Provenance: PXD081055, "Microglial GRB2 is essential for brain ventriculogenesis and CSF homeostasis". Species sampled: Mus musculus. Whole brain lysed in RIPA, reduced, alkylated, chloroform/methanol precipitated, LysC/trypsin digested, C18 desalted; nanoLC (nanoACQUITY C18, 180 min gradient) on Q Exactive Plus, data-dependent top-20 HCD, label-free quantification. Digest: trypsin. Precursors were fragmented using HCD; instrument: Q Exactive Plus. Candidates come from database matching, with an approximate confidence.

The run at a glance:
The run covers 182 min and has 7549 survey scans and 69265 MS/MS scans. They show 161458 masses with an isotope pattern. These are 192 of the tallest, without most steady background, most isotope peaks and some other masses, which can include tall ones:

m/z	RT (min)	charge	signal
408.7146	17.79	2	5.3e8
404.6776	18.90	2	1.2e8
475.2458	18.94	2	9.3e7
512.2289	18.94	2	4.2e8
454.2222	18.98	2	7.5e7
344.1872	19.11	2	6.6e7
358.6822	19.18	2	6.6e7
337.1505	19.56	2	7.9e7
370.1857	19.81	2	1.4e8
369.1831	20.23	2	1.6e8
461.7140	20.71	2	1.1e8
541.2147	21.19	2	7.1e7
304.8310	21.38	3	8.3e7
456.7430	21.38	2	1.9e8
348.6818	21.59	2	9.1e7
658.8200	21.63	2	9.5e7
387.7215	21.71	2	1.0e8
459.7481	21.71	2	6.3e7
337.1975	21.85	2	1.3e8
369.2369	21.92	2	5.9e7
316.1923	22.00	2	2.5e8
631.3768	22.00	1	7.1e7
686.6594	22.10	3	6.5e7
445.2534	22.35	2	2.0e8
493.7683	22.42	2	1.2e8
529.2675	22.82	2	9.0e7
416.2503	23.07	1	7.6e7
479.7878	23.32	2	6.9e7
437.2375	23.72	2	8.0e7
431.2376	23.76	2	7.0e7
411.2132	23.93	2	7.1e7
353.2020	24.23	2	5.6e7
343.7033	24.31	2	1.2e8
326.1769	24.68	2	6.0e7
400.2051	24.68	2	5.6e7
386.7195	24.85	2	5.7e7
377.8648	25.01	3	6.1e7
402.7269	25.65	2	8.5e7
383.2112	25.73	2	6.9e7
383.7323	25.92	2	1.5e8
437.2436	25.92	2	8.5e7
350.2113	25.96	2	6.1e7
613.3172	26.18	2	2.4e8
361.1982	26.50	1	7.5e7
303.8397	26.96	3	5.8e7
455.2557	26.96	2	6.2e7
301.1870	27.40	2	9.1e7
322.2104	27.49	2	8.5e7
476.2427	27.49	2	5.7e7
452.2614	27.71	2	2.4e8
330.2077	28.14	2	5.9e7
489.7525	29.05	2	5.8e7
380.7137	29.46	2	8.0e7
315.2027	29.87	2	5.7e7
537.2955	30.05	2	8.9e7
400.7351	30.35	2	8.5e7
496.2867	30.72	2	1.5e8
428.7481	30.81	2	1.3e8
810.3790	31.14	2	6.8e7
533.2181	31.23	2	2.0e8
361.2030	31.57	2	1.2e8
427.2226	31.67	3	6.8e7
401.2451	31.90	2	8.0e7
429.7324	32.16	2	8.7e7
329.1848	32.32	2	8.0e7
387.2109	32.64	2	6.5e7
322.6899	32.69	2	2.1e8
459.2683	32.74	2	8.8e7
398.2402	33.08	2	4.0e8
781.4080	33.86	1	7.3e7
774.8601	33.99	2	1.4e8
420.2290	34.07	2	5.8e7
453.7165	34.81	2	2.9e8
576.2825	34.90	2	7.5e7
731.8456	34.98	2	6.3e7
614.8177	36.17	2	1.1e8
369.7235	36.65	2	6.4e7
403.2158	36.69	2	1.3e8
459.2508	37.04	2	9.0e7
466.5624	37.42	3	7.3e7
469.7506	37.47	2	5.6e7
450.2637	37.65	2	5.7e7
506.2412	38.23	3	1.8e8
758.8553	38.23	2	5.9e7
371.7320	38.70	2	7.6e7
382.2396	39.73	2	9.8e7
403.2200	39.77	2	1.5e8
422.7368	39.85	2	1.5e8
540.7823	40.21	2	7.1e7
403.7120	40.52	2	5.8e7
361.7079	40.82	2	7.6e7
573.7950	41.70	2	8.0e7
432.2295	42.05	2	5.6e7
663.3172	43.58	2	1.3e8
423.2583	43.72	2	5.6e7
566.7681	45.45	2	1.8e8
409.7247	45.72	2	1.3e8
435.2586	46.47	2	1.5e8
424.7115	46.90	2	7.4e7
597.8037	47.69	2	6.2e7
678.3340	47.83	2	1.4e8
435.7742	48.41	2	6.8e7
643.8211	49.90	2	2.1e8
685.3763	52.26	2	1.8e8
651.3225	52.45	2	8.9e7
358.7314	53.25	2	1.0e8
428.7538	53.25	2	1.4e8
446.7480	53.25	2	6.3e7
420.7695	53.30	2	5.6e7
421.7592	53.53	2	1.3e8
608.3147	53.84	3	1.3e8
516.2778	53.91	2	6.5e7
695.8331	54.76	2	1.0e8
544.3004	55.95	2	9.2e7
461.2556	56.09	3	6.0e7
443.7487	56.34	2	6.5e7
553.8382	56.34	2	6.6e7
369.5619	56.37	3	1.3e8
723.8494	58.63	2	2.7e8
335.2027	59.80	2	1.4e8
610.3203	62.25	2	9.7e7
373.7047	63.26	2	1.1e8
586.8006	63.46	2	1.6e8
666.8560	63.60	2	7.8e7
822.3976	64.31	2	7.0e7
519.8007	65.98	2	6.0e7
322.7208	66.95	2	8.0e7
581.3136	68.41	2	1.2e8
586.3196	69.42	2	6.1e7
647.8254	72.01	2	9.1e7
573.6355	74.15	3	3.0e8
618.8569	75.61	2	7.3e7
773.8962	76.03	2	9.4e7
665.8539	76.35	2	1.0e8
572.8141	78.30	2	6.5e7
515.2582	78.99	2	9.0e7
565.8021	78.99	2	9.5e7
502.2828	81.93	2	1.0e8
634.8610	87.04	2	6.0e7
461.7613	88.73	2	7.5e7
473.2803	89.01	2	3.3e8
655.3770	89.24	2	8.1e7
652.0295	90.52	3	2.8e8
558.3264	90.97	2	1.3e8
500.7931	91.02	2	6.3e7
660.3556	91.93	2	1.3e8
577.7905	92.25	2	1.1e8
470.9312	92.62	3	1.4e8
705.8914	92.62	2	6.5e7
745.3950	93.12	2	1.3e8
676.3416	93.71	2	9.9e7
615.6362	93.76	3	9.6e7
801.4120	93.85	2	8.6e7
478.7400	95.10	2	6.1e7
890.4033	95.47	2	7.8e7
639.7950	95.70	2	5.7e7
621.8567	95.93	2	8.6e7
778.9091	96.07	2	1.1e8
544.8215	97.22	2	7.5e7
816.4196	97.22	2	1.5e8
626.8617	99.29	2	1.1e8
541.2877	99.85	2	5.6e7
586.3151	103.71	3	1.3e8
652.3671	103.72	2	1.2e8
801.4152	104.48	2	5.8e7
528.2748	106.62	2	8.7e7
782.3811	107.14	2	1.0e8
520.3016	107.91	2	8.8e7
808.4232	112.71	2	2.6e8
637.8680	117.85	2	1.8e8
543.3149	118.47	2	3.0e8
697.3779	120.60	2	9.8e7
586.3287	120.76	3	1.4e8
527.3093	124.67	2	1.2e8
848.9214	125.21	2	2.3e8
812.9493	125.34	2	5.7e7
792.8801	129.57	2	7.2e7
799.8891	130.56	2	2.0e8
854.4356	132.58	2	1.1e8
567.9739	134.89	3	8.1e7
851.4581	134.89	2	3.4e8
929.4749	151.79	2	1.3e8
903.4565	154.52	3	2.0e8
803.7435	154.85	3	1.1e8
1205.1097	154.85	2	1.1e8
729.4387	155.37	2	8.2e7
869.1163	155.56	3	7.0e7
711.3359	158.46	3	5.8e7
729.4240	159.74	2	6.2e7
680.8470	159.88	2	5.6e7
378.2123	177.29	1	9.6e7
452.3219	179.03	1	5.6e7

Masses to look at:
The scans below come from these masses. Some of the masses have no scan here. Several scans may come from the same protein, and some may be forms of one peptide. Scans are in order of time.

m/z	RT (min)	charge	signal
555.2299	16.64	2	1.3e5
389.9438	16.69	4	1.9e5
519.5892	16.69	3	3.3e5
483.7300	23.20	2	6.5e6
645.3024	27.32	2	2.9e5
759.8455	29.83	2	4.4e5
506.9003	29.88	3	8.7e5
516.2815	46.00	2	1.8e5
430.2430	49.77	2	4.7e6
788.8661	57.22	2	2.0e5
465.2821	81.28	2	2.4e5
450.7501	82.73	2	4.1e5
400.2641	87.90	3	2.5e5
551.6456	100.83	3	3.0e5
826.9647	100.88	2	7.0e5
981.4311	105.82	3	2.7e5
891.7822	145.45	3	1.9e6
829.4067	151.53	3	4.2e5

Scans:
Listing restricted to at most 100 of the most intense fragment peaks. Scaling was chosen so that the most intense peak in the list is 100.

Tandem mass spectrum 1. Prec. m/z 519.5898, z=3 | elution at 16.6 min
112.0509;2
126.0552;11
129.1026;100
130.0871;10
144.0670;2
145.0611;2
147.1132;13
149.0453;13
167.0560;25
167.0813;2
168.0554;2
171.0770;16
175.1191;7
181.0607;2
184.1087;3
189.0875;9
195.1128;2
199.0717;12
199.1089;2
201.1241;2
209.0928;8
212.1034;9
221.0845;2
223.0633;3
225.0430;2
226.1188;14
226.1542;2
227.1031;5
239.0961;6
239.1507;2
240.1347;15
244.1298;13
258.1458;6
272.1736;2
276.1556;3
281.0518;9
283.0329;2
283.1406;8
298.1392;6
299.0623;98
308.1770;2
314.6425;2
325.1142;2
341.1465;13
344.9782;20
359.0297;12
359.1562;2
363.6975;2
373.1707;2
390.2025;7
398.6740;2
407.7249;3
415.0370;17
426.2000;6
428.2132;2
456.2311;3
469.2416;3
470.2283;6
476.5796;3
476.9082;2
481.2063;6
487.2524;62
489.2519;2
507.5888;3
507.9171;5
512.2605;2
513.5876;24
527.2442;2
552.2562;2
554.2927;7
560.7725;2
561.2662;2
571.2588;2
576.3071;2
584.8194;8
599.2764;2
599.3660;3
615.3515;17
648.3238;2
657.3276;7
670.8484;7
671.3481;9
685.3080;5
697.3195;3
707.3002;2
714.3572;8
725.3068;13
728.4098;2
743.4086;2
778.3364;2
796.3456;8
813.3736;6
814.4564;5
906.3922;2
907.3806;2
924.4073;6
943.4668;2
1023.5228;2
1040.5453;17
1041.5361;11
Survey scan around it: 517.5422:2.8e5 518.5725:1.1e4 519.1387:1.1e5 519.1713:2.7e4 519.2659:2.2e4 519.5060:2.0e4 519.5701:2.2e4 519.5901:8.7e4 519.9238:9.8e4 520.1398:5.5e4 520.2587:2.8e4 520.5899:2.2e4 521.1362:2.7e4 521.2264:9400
Rank 1: ESGDKPEAQKPNEK (confidence 99%)
Assignments: [(129.10, "y_1-H2O"), (130.09, "y_1-NH3"), (147.11, "y_1"), (189.09, "a_2"), (199.07, "b_2-H2O"), (244.13, "y_4(2+)"), (258.15, "y_2-H2O"), (276.16, "y_2"), (298.14, "int. PEA"), (308.18, "y_5(2+)"), (341.15, "int. PNE"), (363.70, "y_6-NH3(2+)"), (373.17, "y_3-NH3"), (390.20, "y_3"), (398.67, "b_8-H2O(2+)"), (407.72, "y_7(2+)"), (426.20, "int. PEAQ"), (469.24, "y_4-H2O"), (470.23, "y_4-NH3"), (476.58, "y_13(3+)"), (487.25, "y_4"), (512.26, "y_9-NH3(2+)"), (513.59, "parent-H2O(3+)"), (527.24, "b_10-NH3(2+)"), (554.29, "int. PEAQK"), (576.31, "y_10-NH3(2+)"), (584.82, "y_10(2+)"), (615.35, "y_5"), (670.85, "y_12(2+)"), (671.35, "y_12(2+)+i"), (697.32, "b_13-NH3(2+)"), (714.36, "y_13(2+)"), (725.31, "b_7-H2O"), (743.41, "y_6"), (796.35, "b_8-H2O"), (814.46, "y_7"), (924.41, "b_9-H2O"), (1023.52, "y_9-NH3"), (1040.55, "y_9")]

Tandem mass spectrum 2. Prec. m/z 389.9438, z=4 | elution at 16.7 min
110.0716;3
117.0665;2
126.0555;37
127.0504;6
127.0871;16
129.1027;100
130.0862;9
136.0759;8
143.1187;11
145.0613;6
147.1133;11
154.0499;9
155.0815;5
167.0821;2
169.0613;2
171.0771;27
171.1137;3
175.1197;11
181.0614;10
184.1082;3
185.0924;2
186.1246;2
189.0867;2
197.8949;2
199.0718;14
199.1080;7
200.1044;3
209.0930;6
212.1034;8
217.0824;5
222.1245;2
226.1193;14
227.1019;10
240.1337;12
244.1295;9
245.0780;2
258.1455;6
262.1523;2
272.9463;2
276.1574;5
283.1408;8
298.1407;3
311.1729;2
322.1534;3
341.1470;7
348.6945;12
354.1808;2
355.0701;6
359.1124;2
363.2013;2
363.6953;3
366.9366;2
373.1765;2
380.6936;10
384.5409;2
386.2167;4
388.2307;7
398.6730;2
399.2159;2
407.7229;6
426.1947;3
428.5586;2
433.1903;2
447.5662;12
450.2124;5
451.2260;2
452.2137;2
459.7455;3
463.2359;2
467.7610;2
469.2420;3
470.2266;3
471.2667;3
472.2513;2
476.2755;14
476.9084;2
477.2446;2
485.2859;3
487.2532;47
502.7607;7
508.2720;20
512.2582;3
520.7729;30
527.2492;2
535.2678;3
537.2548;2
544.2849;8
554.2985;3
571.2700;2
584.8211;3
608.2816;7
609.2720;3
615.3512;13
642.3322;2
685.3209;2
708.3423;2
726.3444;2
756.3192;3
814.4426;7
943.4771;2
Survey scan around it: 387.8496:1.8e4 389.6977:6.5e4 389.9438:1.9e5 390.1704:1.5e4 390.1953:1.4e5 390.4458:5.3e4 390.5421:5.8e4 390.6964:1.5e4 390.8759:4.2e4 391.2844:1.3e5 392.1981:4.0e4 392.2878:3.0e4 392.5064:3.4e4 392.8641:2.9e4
Same neutral mass as scan 1, in a different charge state and at about the same time. Shared peaks include scan 1's y_1, y_2, y_4, y_4(2+), y_5, y_7, y_7(2+) and y_10(2+).
Rank 1: ESGDKPEAQKPNEK (confidence 99%)
Assignments: [(129.10, "y_1-H2O"), (130.09, "y_1-NH3"), (147.11, "y_1"), (189.09, "a_2"), (199.07, "b_2-H2O"), (217.08, "b_2"), (244.13, "y_4(2+)"), (258.15, "y_2-H2O"), (276.16, "y_2"), (298.14, "int. PEA"), (341.15, "int. PNE"), (363.20, "y_6-H2O(2+)"), (363.70, "y_6-NH3(2+)"), (373.18, "y_3-NH3"), (399.22, "y_7-NH3(2+)"), (407.72, "y_7(2+)"), (428.56, "y_11(3+)"), (447.57, "y_12(3+)"), (469.24, "y_4-H2O"), (470.23, "y_4-NH3"), (472.25, "y_8(2+)"), (487.25, "y_4"), (512.26, "y_9-NH3(2+)"), (520.77, "y_9(2+)"), (527.25, "b_10-NH3(2+)"), (554.30, "int. PEAQK"), (584.82, "y_10(2+)"), (615.35, "y_5"), (642.33, "y_11(2+)"), (814.44, "y_7")]

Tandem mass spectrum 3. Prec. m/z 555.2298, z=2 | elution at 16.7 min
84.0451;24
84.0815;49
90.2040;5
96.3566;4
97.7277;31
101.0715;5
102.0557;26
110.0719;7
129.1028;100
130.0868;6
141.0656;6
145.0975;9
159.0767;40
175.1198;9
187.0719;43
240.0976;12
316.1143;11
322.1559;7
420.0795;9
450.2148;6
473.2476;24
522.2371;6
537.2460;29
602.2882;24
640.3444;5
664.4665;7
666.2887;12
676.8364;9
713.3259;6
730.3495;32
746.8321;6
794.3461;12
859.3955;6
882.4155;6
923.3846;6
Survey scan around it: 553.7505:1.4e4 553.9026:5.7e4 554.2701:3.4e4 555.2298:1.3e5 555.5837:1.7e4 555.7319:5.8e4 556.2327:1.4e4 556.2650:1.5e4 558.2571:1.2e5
Rank 1: DAEQESQM(ox)R (confidence 99%)
Assignments: [(84.05, "immonium E-H2O"), (101.07, "immonium Q"), (102.06, "immonium E"), (159.08, "a_2"), (175.12, "y_1"), (187.07, "b_2"), (316.11, "b_3"), (322.16, "y_2"), (450.21, "y_3"), (473.25, "y_4-CH4SO"), (537.25, "y_4"), (602.29, "y_5-CH4SO"), (666.29, "y_5"), (730.35, "y_6-CH4SO"), (794.35, "y_6"), (859.40, "y_7-CH4SO"), (923.38, "y_7")]

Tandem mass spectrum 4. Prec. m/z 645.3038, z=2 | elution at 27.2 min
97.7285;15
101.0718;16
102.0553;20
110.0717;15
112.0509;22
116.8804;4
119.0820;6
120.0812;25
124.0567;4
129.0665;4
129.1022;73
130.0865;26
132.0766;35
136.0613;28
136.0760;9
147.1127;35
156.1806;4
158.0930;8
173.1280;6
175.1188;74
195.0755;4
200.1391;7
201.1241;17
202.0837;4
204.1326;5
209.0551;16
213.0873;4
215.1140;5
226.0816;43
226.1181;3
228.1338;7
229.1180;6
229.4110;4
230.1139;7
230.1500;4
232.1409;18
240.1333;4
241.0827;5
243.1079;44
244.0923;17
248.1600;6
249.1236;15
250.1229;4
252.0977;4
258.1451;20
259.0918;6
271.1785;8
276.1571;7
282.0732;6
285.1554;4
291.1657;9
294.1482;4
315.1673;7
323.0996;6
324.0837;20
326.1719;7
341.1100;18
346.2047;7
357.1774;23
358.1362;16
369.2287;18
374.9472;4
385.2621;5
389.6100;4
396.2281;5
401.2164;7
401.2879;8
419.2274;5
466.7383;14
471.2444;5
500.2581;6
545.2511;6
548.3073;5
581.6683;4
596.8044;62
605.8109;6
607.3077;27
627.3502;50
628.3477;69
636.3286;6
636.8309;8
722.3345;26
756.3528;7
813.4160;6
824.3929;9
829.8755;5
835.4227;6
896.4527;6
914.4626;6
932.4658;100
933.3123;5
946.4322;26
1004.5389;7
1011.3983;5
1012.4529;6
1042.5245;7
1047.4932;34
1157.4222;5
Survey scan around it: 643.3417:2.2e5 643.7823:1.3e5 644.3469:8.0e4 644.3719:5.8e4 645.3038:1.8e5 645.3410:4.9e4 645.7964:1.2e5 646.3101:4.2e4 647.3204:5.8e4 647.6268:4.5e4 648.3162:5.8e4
Rank 1: NQDPLDSTQGSK (confidence 99%)
Assignments: [(101.07, "immonium Q"), (129.10, "y_1-H2O"), (130.09, "y_1-NH3"), (147.11, "y_1"), (215.11, "a_2"), (226.08, "b_2-NH3"), (243.11, "b_2"), (291.17, "y_3"), (326.17, "int. DPL"), (341.11, "b_3-NH3"), (358.14, "b_3"), (401.22, "y_4-H2O"), (419.23, "y_4"), (466.74, "y_9(2+)"), (607.31, "y_6"), (722.33, "y_7"), (835.42, "y_8"), (914.46, "y_9-H2O"), (932.47, "y_9"), (1047.49, "y_10")]

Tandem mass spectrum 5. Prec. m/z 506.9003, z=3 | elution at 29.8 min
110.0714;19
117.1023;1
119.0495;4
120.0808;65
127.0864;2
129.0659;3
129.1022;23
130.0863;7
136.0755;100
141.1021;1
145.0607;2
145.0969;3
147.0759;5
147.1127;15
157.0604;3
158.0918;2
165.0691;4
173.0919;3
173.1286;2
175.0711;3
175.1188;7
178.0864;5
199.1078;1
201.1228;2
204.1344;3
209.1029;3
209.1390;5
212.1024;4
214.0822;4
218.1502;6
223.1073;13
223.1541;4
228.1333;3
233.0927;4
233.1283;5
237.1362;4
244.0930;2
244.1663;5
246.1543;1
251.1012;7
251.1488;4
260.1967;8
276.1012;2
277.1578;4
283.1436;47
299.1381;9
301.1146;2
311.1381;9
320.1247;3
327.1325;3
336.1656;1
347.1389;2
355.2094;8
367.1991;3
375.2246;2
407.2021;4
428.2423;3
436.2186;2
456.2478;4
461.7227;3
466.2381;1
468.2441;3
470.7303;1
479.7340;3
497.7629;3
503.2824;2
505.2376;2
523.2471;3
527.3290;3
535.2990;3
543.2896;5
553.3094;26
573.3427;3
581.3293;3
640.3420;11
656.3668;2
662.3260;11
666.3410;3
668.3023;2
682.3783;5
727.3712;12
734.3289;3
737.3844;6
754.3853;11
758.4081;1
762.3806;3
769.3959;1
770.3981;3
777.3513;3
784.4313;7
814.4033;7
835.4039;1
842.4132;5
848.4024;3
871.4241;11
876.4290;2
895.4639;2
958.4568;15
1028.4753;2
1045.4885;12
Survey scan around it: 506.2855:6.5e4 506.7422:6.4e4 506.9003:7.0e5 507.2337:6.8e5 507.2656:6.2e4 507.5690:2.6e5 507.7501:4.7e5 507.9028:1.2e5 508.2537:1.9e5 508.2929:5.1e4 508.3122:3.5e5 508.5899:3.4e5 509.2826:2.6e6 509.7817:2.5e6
Rank 1: FYYSSGSSSPTHAK (confidence 99%)
Assignments: [(110.07, "immonium H"), (120.08, "immonium F"), (129.10, "y_1-H2O"), (130.09, "y_1-NH3"), (136.08, "immonium Y"), (145.06, "int. SG"), (147.08, "int. SS-CO"), (147.11, "y_1"), (157.06, "int. SS-H2O"), (175.07, "int. SS"), (199.11, "int. PT"), (201.12, "y_2-NH3"), (209.10, "int. HA"), (218.15, "y_2"), (223.11, "int. YS-CO"), (233.09, "int. YS-H2O"), (251.10, "int. YS"), (277.16, "y_5(2+)"), (283.14, "a_2"), (299.14, "int. YY-CO"), (311.14, "b_2"), (327.13, "int. YY"), (336.17, "int. PTH"), (355.21, "y_3"), (407.20, "int. PTHA"), (436.22, "y_9(2+)"), (470.73, "y_10-H2O(2+)"), (479.73, "y_10(2+)"), (523.25, "y_11(2+)"), (535.30, "y_5-H2O"), (553.31, "y_5"), (640.34, "y_6"), (727.37, "y_7"), (814.40, "y_8"), (871.42, "y_9"), (958.46, "y_10"), (1045.49, "y_11")]

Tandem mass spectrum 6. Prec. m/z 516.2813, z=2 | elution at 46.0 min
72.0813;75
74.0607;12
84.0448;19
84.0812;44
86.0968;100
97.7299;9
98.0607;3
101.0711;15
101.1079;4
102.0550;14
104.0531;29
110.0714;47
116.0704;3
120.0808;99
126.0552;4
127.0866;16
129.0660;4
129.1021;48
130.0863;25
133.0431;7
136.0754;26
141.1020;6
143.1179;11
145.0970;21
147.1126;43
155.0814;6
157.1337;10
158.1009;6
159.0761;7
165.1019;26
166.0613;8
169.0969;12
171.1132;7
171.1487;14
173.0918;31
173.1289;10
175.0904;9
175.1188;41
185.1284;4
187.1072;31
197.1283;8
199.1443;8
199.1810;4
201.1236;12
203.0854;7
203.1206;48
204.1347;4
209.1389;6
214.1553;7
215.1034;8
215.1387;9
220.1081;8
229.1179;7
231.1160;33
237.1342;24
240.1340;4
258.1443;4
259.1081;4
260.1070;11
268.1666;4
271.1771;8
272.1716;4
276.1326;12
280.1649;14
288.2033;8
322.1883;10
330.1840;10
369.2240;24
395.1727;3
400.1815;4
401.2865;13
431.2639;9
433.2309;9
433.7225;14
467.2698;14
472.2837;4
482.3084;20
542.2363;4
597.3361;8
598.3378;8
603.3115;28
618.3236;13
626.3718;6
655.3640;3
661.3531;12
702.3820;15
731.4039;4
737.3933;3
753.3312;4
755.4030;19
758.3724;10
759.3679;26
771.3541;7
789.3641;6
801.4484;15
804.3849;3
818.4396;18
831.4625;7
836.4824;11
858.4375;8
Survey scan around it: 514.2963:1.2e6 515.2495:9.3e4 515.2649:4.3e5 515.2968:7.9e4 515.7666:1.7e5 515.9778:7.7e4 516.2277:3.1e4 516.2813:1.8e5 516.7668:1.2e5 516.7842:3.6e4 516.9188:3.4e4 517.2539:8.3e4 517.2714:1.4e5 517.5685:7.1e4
Rank 1: MVVVGN(deam)GAVGK (confidence 98%)
Assignments: [(72.08, "immonium V"), (84.08, "immonium K-NH3"), (101.11, "immonium K"), (104.05, "immonium M"), (129.10, "y_1-H2O"), (130.09, "y_1-NH3"), (147.11, "y_1"), (187.11, "y_2-NH3"), (203.12, "a_2"), (204.13, "y_2"), (231.12, "b_2"), (330.18, "b_3"), (431.26, "y_5"), (603.31, "y_7"), (702.38, "y_8"), (801.45, "y_9")]

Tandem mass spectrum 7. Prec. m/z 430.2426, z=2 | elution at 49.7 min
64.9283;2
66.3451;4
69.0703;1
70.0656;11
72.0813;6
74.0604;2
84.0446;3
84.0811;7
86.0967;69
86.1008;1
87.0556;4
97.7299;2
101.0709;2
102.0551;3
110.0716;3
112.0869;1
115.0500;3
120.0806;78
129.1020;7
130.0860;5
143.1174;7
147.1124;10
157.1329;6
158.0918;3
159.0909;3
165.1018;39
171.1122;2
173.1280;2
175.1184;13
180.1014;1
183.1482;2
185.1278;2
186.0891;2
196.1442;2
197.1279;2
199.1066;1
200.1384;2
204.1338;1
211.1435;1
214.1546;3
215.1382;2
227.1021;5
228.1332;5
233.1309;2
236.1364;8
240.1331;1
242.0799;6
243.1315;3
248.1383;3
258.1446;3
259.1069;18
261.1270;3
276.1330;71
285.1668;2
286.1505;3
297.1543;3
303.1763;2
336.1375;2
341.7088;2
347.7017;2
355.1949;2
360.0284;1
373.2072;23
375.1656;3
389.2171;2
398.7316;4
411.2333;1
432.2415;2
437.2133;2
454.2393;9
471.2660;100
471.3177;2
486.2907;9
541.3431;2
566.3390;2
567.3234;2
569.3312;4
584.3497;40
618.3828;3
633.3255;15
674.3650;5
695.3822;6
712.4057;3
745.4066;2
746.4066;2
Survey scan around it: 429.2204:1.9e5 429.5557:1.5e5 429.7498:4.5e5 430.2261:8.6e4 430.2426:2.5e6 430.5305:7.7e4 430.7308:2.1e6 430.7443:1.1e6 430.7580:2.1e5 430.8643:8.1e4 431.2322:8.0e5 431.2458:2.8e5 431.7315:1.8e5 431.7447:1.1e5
Rank 1: FQIPAQR (confidence 99%)
Assignments: [(70.07, "immonium P"), (84.04, "immonium Q-NH3"), (86.10, "immonium L/I"), (101.07, "immonium Q"), (112.09, "immonium R-NH3"), (120.08, "immonium F"), (158.09, "y_1-NH3"), (175.12, "y_1"), (183.15, "int. IP-CO"), (211.14, "int. IP"), (236.14, "y_4(2+)"), (248.14, "a_2"), (259.11, "b_2-NH3"), (276.13, "b_2"), (285.17, "y_2-H2O"), (286.15, "y_2-NH3"), (297.15, "int. PAQ"), (303.18, "y_2"), (389.22, "b_3"), (454.24, "y_4-NH3"), (471.27, "y_4"), (567.32, "y_5-NH3"), (584.35, "y_5"), (695.38, "y_6-NH3"), (712.41, "y_6")]
Probable second peptide in the scan: GGIM(ox)LPEK/2 at m/z 430.73, with b_2 115.05, y_1 147.11, b_3 228.13, y_3 373.21, b_4 375.17, y_4 486.29, y_5 633.33, y_6 746.41

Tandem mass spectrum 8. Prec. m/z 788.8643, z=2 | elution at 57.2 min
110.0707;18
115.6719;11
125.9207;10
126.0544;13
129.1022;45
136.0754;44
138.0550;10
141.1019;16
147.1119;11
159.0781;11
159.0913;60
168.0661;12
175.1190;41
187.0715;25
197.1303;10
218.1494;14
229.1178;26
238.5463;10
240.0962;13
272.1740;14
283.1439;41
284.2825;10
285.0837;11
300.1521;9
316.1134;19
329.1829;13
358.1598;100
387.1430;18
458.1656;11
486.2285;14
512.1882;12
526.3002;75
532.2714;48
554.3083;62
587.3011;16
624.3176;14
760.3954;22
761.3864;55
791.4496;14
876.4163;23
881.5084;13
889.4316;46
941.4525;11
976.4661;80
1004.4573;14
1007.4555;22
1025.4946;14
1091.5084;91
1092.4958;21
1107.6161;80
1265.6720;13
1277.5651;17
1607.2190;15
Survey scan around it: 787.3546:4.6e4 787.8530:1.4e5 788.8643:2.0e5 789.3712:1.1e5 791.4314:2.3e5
Rank 1: GELWDSGATQGQEAK (confidence 99%)
Assignments: [(129.10, "y_1-H2O"), (147.11, "y_1"), (159.08, "a_2"), (159.09, "immonium W"), (187.07, "b_2"), (218.15, "y_2"), (300.15, "b_3"), (329.18, "y_3-H2O"), (486.23, "b_4"), (532.27, "y_5"), (761.39, "y_7"), (889.43, "y_9"), (976.47, "y_10"), (1091.51, "y_11"), (1277.57, "y_12")]

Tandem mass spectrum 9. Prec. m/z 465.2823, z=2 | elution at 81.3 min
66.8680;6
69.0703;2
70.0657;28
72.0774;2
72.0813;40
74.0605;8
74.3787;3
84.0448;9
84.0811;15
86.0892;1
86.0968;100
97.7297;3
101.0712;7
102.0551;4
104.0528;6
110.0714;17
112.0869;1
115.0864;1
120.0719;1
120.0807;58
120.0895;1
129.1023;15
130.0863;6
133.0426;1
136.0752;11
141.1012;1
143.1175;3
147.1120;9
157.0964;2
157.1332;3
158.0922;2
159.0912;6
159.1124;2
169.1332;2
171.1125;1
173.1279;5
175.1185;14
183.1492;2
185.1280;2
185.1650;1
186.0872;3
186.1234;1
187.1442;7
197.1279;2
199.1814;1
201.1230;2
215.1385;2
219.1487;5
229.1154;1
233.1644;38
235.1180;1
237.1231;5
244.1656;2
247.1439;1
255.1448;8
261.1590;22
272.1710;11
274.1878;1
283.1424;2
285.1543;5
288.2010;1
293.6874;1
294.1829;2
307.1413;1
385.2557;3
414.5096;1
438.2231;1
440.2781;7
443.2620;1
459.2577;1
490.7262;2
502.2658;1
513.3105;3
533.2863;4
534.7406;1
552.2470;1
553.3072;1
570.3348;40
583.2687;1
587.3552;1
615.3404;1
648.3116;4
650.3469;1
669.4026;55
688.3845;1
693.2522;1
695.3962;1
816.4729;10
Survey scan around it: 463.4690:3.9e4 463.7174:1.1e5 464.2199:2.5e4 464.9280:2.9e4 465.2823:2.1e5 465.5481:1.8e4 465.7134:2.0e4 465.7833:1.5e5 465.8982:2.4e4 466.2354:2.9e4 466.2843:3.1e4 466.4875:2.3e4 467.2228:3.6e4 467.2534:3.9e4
Rank 1: LFVGQIPR (confidence 99%)
Assignments: [(70.07, "immonium P"), (72.08, "immonium V"), (84.04, "immonium Q-NH3"), (86.10, "immonium L/I"), (101.07, "immonium Q"), (112.09, "immonium R-NH3"), (120.08, "immonium F"), (129.10, "int. VG-CO"), (157.10, "int. VG"), (158.09, "y_1-NH3"), (175.12, "y_1"), (186.09, "int. GQ"), (219.15, "int. FV-CO"), (233.16, "a_2"), (247.14, "int. FV"), (255.14, "y_2-NH3"), (261.16, "b_2"), (272.17, "y_2"), (285.15, "int. VGQ"), (385.26, "y_3"), (513.31, "y_4"), (553.31, "y_5-NH3"), (570.33, "y_5"), (669.40, "y_6"), (816.47, "y_7")]

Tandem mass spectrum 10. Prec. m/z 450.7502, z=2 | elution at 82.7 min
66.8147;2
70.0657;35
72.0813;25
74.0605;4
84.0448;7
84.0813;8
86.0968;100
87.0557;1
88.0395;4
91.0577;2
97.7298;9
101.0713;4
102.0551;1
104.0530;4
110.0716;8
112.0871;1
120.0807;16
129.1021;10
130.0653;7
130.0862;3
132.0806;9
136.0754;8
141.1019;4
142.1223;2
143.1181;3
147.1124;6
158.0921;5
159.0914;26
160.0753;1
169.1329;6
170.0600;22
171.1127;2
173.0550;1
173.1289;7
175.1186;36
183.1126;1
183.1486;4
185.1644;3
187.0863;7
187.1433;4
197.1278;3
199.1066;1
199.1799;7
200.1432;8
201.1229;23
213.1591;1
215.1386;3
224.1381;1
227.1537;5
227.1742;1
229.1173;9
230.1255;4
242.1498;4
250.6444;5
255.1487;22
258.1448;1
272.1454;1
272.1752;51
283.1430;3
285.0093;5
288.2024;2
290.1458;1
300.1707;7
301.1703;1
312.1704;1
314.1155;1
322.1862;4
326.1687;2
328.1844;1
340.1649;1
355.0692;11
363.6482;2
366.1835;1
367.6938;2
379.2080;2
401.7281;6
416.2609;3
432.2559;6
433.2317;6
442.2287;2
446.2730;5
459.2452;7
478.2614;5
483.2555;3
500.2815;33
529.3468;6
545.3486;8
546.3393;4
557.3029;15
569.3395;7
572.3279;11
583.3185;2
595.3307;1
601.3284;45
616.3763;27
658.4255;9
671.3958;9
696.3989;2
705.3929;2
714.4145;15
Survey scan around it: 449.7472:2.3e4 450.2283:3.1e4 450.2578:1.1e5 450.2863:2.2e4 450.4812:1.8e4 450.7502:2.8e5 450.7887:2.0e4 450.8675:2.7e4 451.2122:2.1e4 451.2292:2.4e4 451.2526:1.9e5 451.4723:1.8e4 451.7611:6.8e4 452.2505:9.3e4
Rank 1: WITPLDR (confidence 99%)
Assignments: [(70.07, "immonium P"), (74.06, "immonium T"), (86.10, "immonium L/I"), (88.04, "immonium D"), (112.09, "immonium R-NH3"), (158.09, "y_1-NH3"), (159.09, "immonium W"), (171.11, "int. TP-CO"), (175.12, "y_1"), (187.14, "int. IT-CO"), (197.13, "int. IT-H2O"), (199.11, "int. TP"), (201.12, "int. LD-CO"), (215.14, "int. IT"), (229.12, "int. LD"), (250.64, "y_4(2+)"), (272.18, "a_2"), (290.15, "y_2"), (300.17, "b_2"), (301.17, "y_5(2+)"), (326.17, "int. PLD"), (483.26, "y_4-NH3"), (500.28, "y_4"), (583.32, "y_5-H2O"), (601.33, "y_5"), (696.40, "y_6-H2O"), (714.41, "y_6")]

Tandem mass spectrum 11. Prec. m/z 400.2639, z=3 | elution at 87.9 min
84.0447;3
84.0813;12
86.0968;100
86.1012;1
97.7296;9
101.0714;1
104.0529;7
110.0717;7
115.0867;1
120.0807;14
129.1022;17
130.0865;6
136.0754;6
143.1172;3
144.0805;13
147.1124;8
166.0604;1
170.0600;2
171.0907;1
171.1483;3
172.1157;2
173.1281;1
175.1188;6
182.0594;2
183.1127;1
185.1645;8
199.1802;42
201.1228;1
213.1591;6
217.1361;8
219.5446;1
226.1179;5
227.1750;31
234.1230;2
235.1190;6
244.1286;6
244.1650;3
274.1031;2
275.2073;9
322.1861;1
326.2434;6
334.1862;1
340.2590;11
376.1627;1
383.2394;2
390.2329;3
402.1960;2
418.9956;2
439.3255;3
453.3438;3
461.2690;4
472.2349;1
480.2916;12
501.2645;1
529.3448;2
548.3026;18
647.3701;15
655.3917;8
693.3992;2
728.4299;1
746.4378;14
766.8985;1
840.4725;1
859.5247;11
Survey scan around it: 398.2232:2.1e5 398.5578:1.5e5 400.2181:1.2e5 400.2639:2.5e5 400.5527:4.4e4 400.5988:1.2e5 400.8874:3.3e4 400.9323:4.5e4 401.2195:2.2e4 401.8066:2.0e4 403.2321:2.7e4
Rank 1: ILILVVSADKK (confidence 99%)
Assignments: [(84.08, "immonium K-NH3"), (86.10, "immonium L/I"), (129.10, "y_1-H2O"), (130.09, "y_1-NH3"), (147.11, "y_1"), (185.16, "int. LV-CO"), (199.18, "a_2"), (213.16, "int. LV"), (227.18, "b_2"), (244.13, "int. DK"), (274.10, "int. SAD"), (275.21, "y_2"), (326.24, "int. ILV"), (340.26, "b_3"), (390.23, "y_3"), (402.20, "int. SADK"), (439.33, "int. LILV"), (453.34, "b_4"), (461.27, "y_4"), (548.30, "y_5"), (647.37, "y_6"), (728.43, "y_7-H2O"), (746.44, "y_7"), (859.52, "y_8")]

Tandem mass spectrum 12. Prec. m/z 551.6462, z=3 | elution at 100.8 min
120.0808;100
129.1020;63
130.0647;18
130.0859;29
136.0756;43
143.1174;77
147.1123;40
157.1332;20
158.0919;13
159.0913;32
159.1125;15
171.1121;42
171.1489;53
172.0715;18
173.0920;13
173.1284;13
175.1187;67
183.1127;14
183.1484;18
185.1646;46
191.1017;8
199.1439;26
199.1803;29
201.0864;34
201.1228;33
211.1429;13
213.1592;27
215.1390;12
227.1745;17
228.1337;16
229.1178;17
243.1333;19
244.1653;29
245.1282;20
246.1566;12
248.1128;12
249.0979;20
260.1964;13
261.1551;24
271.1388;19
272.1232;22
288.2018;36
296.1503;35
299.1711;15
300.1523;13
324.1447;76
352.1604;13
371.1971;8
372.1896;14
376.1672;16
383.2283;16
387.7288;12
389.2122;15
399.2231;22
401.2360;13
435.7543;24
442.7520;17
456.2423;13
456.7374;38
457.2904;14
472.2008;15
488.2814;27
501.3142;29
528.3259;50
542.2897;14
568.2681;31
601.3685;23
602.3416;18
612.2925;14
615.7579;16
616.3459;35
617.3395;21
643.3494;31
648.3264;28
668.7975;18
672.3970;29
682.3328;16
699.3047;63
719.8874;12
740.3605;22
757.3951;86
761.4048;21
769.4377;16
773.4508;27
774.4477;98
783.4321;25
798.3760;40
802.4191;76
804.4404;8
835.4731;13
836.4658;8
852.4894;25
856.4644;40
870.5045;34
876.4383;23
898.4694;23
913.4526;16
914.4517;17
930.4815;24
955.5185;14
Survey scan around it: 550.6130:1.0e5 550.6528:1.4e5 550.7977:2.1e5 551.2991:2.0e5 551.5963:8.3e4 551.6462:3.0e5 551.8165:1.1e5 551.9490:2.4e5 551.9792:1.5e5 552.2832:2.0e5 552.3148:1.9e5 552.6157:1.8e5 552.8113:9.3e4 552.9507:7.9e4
Rank 1: VVAEVGDIPTALVQNK (confidence 99%)
Assignments: [(129.10, "y_1-H2O"), (130.09, "y_1-NH3"), (147.11, "y_1"), (171.15, "a_2"), (199.14, "b_2"), (261.16, "y_2"), (372.19, "y_3-NH3"), (389.21, "y_3"), (399.22, "b_4"), (435.75, "y_8(2+)"), (488.28, "y_4"), (601.37, "y_5"), (672.40, "y_6"), (773.45, "y_7"), (852.49, "y_8-H2O"), (870.50, "y_8")]
Probable second peptide in the scan: HWPFMVVNDAGRPK/3 at m/z 551.95, with y_2 244.17, b_2 324.14, y_4 457.29, y_5 528.33, b_4 568.27, y_6 643.35, b_5 699.30, y_7 757.40, b_6 798.38, y_8 856.46

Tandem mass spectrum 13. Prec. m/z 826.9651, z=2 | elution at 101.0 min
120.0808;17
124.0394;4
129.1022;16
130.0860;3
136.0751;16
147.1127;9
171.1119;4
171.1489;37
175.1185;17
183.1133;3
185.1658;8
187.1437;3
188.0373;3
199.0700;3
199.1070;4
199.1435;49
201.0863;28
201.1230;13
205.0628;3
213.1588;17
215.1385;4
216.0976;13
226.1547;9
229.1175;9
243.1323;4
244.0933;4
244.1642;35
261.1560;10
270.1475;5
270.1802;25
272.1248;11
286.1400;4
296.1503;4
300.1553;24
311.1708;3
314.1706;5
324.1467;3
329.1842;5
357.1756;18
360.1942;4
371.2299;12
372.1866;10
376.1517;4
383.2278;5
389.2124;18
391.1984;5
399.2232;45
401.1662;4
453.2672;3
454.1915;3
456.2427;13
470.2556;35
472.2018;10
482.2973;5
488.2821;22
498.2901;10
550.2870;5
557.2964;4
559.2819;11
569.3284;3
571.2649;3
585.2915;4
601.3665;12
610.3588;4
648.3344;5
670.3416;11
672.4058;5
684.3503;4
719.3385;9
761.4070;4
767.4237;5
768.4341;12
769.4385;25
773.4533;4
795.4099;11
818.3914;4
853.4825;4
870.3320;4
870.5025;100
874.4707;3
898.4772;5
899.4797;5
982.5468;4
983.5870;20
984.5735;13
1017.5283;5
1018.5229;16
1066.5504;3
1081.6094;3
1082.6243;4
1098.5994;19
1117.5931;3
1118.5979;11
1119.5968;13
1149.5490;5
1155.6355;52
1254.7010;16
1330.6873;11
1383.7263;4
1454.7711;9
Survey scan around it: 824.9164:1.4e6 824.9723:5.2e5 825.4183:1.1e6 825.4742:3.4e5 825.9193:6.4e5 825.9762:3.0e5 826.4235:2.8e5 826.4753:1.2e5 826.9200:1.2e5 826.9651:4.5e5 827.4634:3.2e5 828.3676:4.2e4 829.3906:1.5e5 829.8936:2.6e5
The same neutral mass as scan 12, at another charge and at about the same time. The peaks in common include that scan's y_1, y_2, y_3, y_4, y_5, y_6, y_7 and y_8.
Rank 1: VVAEVGDIPTALVQNK (confidence 99%)
Assignments: [(129.10, "y_1-H2O"), (130.09, "y_1-NH3"), (147.11, "y_1"), (171.11, "int. VA"), (171.15, "a_2"), (185.17, "int. LV-CO"), (199.11, "int. PT"), (199.14, "b_2"), (201.09, "int. AE"), (201.12, "int. EV-CO"), (213.16, "int. LV"), (229.12, "int. EV"), (261.16, "y_2"), (270.18, "b_3"), (272.12, "int. VGD"), (286.14, "int. EVG"), (300.16, "int. VAE"), (357.18, "int. AEVG"), (371.23, "a_4"), (372.19, "y_3-NH3"), (383.23, "int. IPTA"), (389.21, "y_3"), (399.22, "b_4"), (401.17, "int. EVGD"), (482.30, "int. PTALV"), (488.28, "y_4"), (498.29, "b_5"), (601.37, "y_5"), (610.36, "int. PTALVQ"), (670.34, "b_7"), (672.41, "y_6"), (768.43, "y_15-H2O(2+)"), (773.45, "y_7"), (853.48, "y_8-NH3"), (870.50, "y_8"), (983.59, "y_9"), (1098.60, "y_10"), (1155.64, "y_11"), (1254.70, "y_12"), (1383.73, "y_13"), (1454.77, "y_14")]

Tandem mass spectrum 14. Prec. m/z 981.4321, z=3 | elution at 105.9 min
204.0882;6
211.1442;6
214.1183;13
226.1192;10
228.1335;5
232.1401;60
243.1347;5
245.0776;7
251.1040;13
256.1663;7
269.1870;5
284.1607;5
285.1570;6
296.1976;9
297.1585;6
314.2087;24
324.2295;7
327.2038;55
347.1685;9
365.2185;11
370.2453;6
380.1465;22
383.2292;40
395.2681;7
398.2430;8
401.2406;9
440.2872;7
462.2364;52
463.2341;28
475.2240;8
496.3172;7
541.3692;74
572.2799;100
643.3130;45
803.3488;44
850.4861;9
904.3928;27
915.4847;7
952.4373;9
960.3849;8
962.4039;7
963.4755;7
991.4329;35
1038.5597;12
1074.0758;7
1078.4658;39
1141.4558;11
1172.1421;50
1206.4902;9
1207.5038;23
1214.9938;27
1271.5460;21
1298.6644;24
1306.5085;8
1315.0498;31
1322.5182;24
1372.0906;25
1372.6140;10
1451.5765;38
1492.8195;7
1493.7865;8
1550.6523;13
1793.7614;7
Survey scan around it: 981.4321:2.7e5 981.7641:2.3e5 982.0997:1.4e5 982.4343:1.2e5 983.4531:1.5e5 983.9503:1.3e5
Rank 1: TVLSLFDEDEDKVEDESSTC(cam)APQDGR (confidence 99%)
Assignments: [(226.12, "int. PQ"), (232.14, "y_2"), (245.08, "int. DE"), (296.20, "b_3-H2O"), (297.16, "int. APQ"), (314.21, "b_3"), (347.17, "y_3"), (383.23, "b_4-H2O"), (401.24, "b_4"), (475.22, "y_4"), (496.32, "b_5-H2O"), (572.28, "y_5"), (643.31, "y_6"), (803.35, "y_7"), (904.39, "y_8"), (991.43, "y_9"), (1078.47, "y_10"), (1141.46, "y_20(2+)"), (1206.49, "y_21-NH3(2+)"), (1207.50, "y_11"), (1214.99, "y_21(2+)"), (1271.55, "y_22(2+)"), (1315.05, "y_23(2+)"), (1322.52, "y_12"), (1451.58, "y_13"), (1550.65, "y_14"), (1793.76, "y_16")]

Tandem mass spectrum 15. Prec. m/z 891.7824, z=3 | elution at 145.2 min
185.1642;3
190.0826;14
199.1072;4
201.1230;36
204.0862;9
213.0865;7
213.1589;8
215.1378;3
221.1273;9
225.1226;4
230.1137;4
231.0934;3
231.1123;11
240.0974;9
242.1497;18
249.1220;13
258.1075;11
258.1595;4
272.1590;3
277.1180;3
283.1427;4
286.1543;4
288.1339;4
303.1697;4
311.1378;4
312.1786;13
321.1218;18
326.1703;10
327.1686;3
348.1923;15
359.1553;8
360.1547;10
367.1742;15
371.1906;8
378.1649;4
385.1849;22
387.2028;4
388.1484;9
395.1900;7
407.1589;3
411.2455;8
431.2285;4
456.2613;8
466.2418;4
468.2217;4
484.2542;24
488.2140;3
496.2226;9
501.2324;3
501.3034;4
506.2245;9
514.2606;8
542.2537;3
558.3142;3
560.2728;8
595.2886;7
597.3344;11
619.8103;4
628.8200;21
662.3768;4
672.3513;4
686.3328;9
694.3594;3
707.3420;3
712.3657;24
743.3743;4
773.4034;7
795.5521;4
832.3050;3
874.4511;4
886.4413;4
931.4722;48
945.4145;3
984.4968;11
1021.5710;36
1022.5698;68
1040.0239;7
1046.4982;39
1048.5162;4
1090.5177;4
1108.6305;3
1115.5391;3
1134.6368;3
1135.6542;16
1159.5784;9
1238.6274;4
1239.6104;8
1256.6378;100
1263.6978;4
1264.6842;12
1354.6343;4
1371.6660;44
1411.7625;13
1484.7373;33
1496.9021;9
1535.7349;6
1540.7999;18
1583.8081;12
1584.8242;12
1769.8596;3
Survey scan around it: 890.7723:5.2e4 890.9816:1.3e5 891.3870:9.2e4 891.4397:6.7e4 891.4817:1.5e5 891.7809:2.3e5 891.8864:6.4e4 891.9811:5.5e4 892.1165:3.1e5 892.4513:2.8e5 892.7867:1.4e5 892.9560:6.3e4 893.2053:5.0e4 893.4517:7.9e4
Rank 1: TVFTEQPTWVIDPIDGTTNFVHR (confidence 99%)
Assignments: [(185.16, "int. VI-CO"), (199.11, "int. PT"), (201.12, "b_2"), (213.09, "int. DP"), (213.16, "int. VI"), (221.13, "int. FT-CO"), (230.11, "int. EQ-CO"), (231.11, "int. FT-H2O"), (240.10, "int. EQ-H2O"), (249.12, "int. FT"), (258.11, "int. EQ"), (258.16, "int. WV-CO"), (286.15, "int. WV"), (288.13, "int. TW"), (312.18, "y_2"), (326.17, "int. IDP"), (348.19, "b_3"), (359.16, "int. TEQ"), (360.15, "int. FTE-H2O"), (367.17, "int. PTW-H2O"), (378.16, "int. FTE"), (385.18, "int. PTW"), (387.20, "y_6(2+)"), (411.25, "y_3"), (431.23, "b_4-H2O"), (466.24, "y_8(2+)"), (484.25, "int. PTWV"), (506.22, "int. FTEQ"), (558.31, "y_4"), (560.27, "b_5-H2O"), (597.33, "int. PTWVI"), (619.81, "y_11-H2O(2+)"), (628.82, "y_11(2+)"), (672.35, "y_5"), (686.33, "y_12(2+)"), (712.37, "int. PTWVID"), (773.40, "y_6"), (874.45, "y_7"), (886.44, "b_8-H2O"), (931.47, "y_8"), (984.50, "y_17(2+)"), (1040.02, "y_18-NH3(2+)"), (1046.50, "y_9"), (1048.52, "y_18(2+)"), (1090.52, "b_9"), (1159.58, "y_10"), (1238.63, "y_11-H2O"), (1239.61, "y_11-NH3"), (1256.64, "y_11"), (1354.63, "y_12-NH3"), (1371.67, "y_12"), (1484.74, "y_13"), (1583.81, "y_14"), (1584.82, "y_14+i")]

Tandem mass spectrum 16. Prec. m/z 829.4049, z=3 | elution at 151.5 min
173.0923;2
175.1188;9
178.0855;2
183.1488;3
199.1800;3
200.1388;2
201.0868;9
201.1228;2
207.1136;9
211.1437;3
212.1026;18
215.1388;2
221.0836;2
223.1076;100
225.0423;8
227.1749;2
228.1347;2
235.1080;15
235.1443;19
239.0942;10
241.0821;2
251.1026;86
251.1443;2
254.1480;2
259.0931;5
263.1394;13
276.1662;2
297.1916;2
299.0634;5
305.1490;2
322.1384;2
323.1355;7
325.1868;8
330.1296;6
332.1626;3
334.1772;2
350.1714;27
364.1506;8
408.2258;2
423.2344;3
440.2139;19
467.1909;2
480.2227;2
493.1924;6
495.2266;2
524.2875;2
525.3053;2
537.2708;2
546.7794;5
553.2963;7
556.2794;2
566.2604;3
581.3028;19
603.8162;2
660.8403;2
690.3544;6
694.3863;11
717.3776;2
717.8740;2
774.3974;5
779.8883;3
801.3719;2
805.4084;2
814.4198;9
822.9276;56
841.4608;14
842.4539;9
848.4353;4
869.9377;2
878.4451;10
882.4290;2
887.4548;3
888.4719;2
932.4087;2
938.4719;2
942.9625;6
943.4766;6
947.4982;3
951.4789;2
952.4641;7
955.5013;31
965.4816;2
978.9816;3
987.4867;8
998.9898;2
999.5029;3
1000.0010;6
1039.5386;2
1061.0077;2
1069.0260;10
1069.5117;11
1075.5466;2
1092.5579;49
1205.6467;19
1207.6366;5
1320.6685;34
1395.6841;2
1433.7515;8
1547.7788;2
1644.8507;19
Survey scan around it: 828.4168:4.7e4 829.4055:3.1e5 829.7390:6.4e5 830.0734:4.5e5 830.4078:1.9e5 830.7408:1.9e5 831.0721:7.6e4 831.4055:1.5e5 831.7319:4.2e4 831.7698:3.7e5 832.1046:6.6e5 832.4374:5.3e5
Rank 1: SYVYAEEPNIDIHNFLGTFTR (confidence 99%)
Assignments: [(173.09, "int. AE-CO"), (175.12, "y_1"), (200.14, "int. NI-CO"), (201.09, "int. AE"), (207.11, "int. YA-CO"), (212.10, "int. PN"), (223.11, "a_2"), (228.13, "int. NI"), (235.11, "int. YA"), (235.14, "int. YV-CO"), (241.08, "int. EE-H2O"), (251.10, "b_2"), (259.09, "int. EE"), (263.14, "int. YV"), (276.17, "y_2"), (325.19, "int. PNI"), (330.13, "int. AEE"), (332.16, "b_3-H2O"), (334.18, "int. VYA"), (350.17, "b_3"), (364.15, "int. YAE"), (423.23, "y_3"), (440.21, "int. PNID"), (480.22, "int. DIHN"), (493.19, "int. YAEE"), (495.23, "b_4-H2O"), (524.29, "y_4"), (546.78, "y_9(2+)"), (553.30, "int. PNIDI"), (566.26, "b_5-H2O"), (581.30, "y_5"), (660.84, "y_11(2+)"), (690.35, "int. PNIDIH"), (694.39, "y_6"), (717.38, "y_12(2+)"), (717.87, "y_12(2+)+i"), (774.40, "y_13(2+)"), (814.42, "y_14-NH3(2+)"), (822.93, "y_14(2+)"), (841.46, "y_7"), (878.45, "y_15-H2O(2+)"), (887.45, "y_15(2+)"), (938.47, "y_8-NH3"), (942.96, "y_16-H2O(2+)"), (955.50, "y_8"), (978.98, "y_17-NH3(2+)"), (987.49, "y_17(2+)"), (1069.03, "y_18(2+)"), (1092.56, "y_9"), (1205.65, "y_10"), (1320.67, "y_11"), (1433.75, "y_12"), (1547.78, "y_13"), (1644.85, "y_14")]

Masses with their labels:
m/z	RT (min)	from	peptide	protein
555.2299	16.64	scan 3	DAEQESQM(ox)R	Get1
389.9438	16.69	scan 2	ESGDKPEAQKPNEK	Hyou1
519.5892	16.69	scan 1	ESGDKPEAQKPNEK	Hyou1
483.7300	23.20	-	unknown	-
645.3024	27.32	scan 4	NQDPLDSTQGSK	Washc2
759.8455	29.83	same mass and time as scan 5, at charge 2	FYYSSGSSSPTHAK	Cldn11
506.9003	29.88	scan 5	FYYSSGSSSPTHAK	Cldn11
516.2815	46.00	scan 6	MVVVGN(deam)GAVGK	Rab23
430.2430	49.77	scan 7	FQIPAQR	Phyhip
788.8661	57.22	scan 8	GELWDSGATQGQEAK	Washc2
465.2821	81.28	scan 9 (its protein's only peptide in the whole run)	LFVGQIPR	Celf6 (or a close relative) (rests on one peptide)
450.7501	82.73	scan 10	WITPLDR	Get1
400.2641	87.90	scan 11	ILILVVSADKK	Mvd
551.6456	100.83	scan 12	VVAEVGDIPTALVQNK	Rab23
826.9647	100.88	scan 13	VVAEVGDIPTALVQNK	Rab23
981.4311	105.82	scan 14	TVLSLFDEDEDKVEDESSTC(cam)APQDGR	Washc2
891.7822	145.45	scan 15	TVFTEQPTWVIDPIDGTTNFVHR	a variant or close relative of Impa1
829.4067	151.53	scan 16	SYVYAEEPNIDIHNFLGTFTR	Atp9a

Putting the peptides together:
- Scans 3 and 10: 2 peptides of Guided entry of tail-anchored proteins factor 1 (Get1, Q8K0D7). These scans cover residues 42-50 and 135-141 of its 174 residues.
- Scans 4, 8 and 14: 3 peptides of WASH complex subunit 2 (Washc2, Q6PGL7). These scans cover residues 637-651, 795-820 and 910-921 of its 1334 residues.
- Scans 6, 12 and 13: 2 peptides of Ras-related protein Rab-23 (Rab23, P35288). These scans cover residues 12-22 and 107-122 of its 237 residues.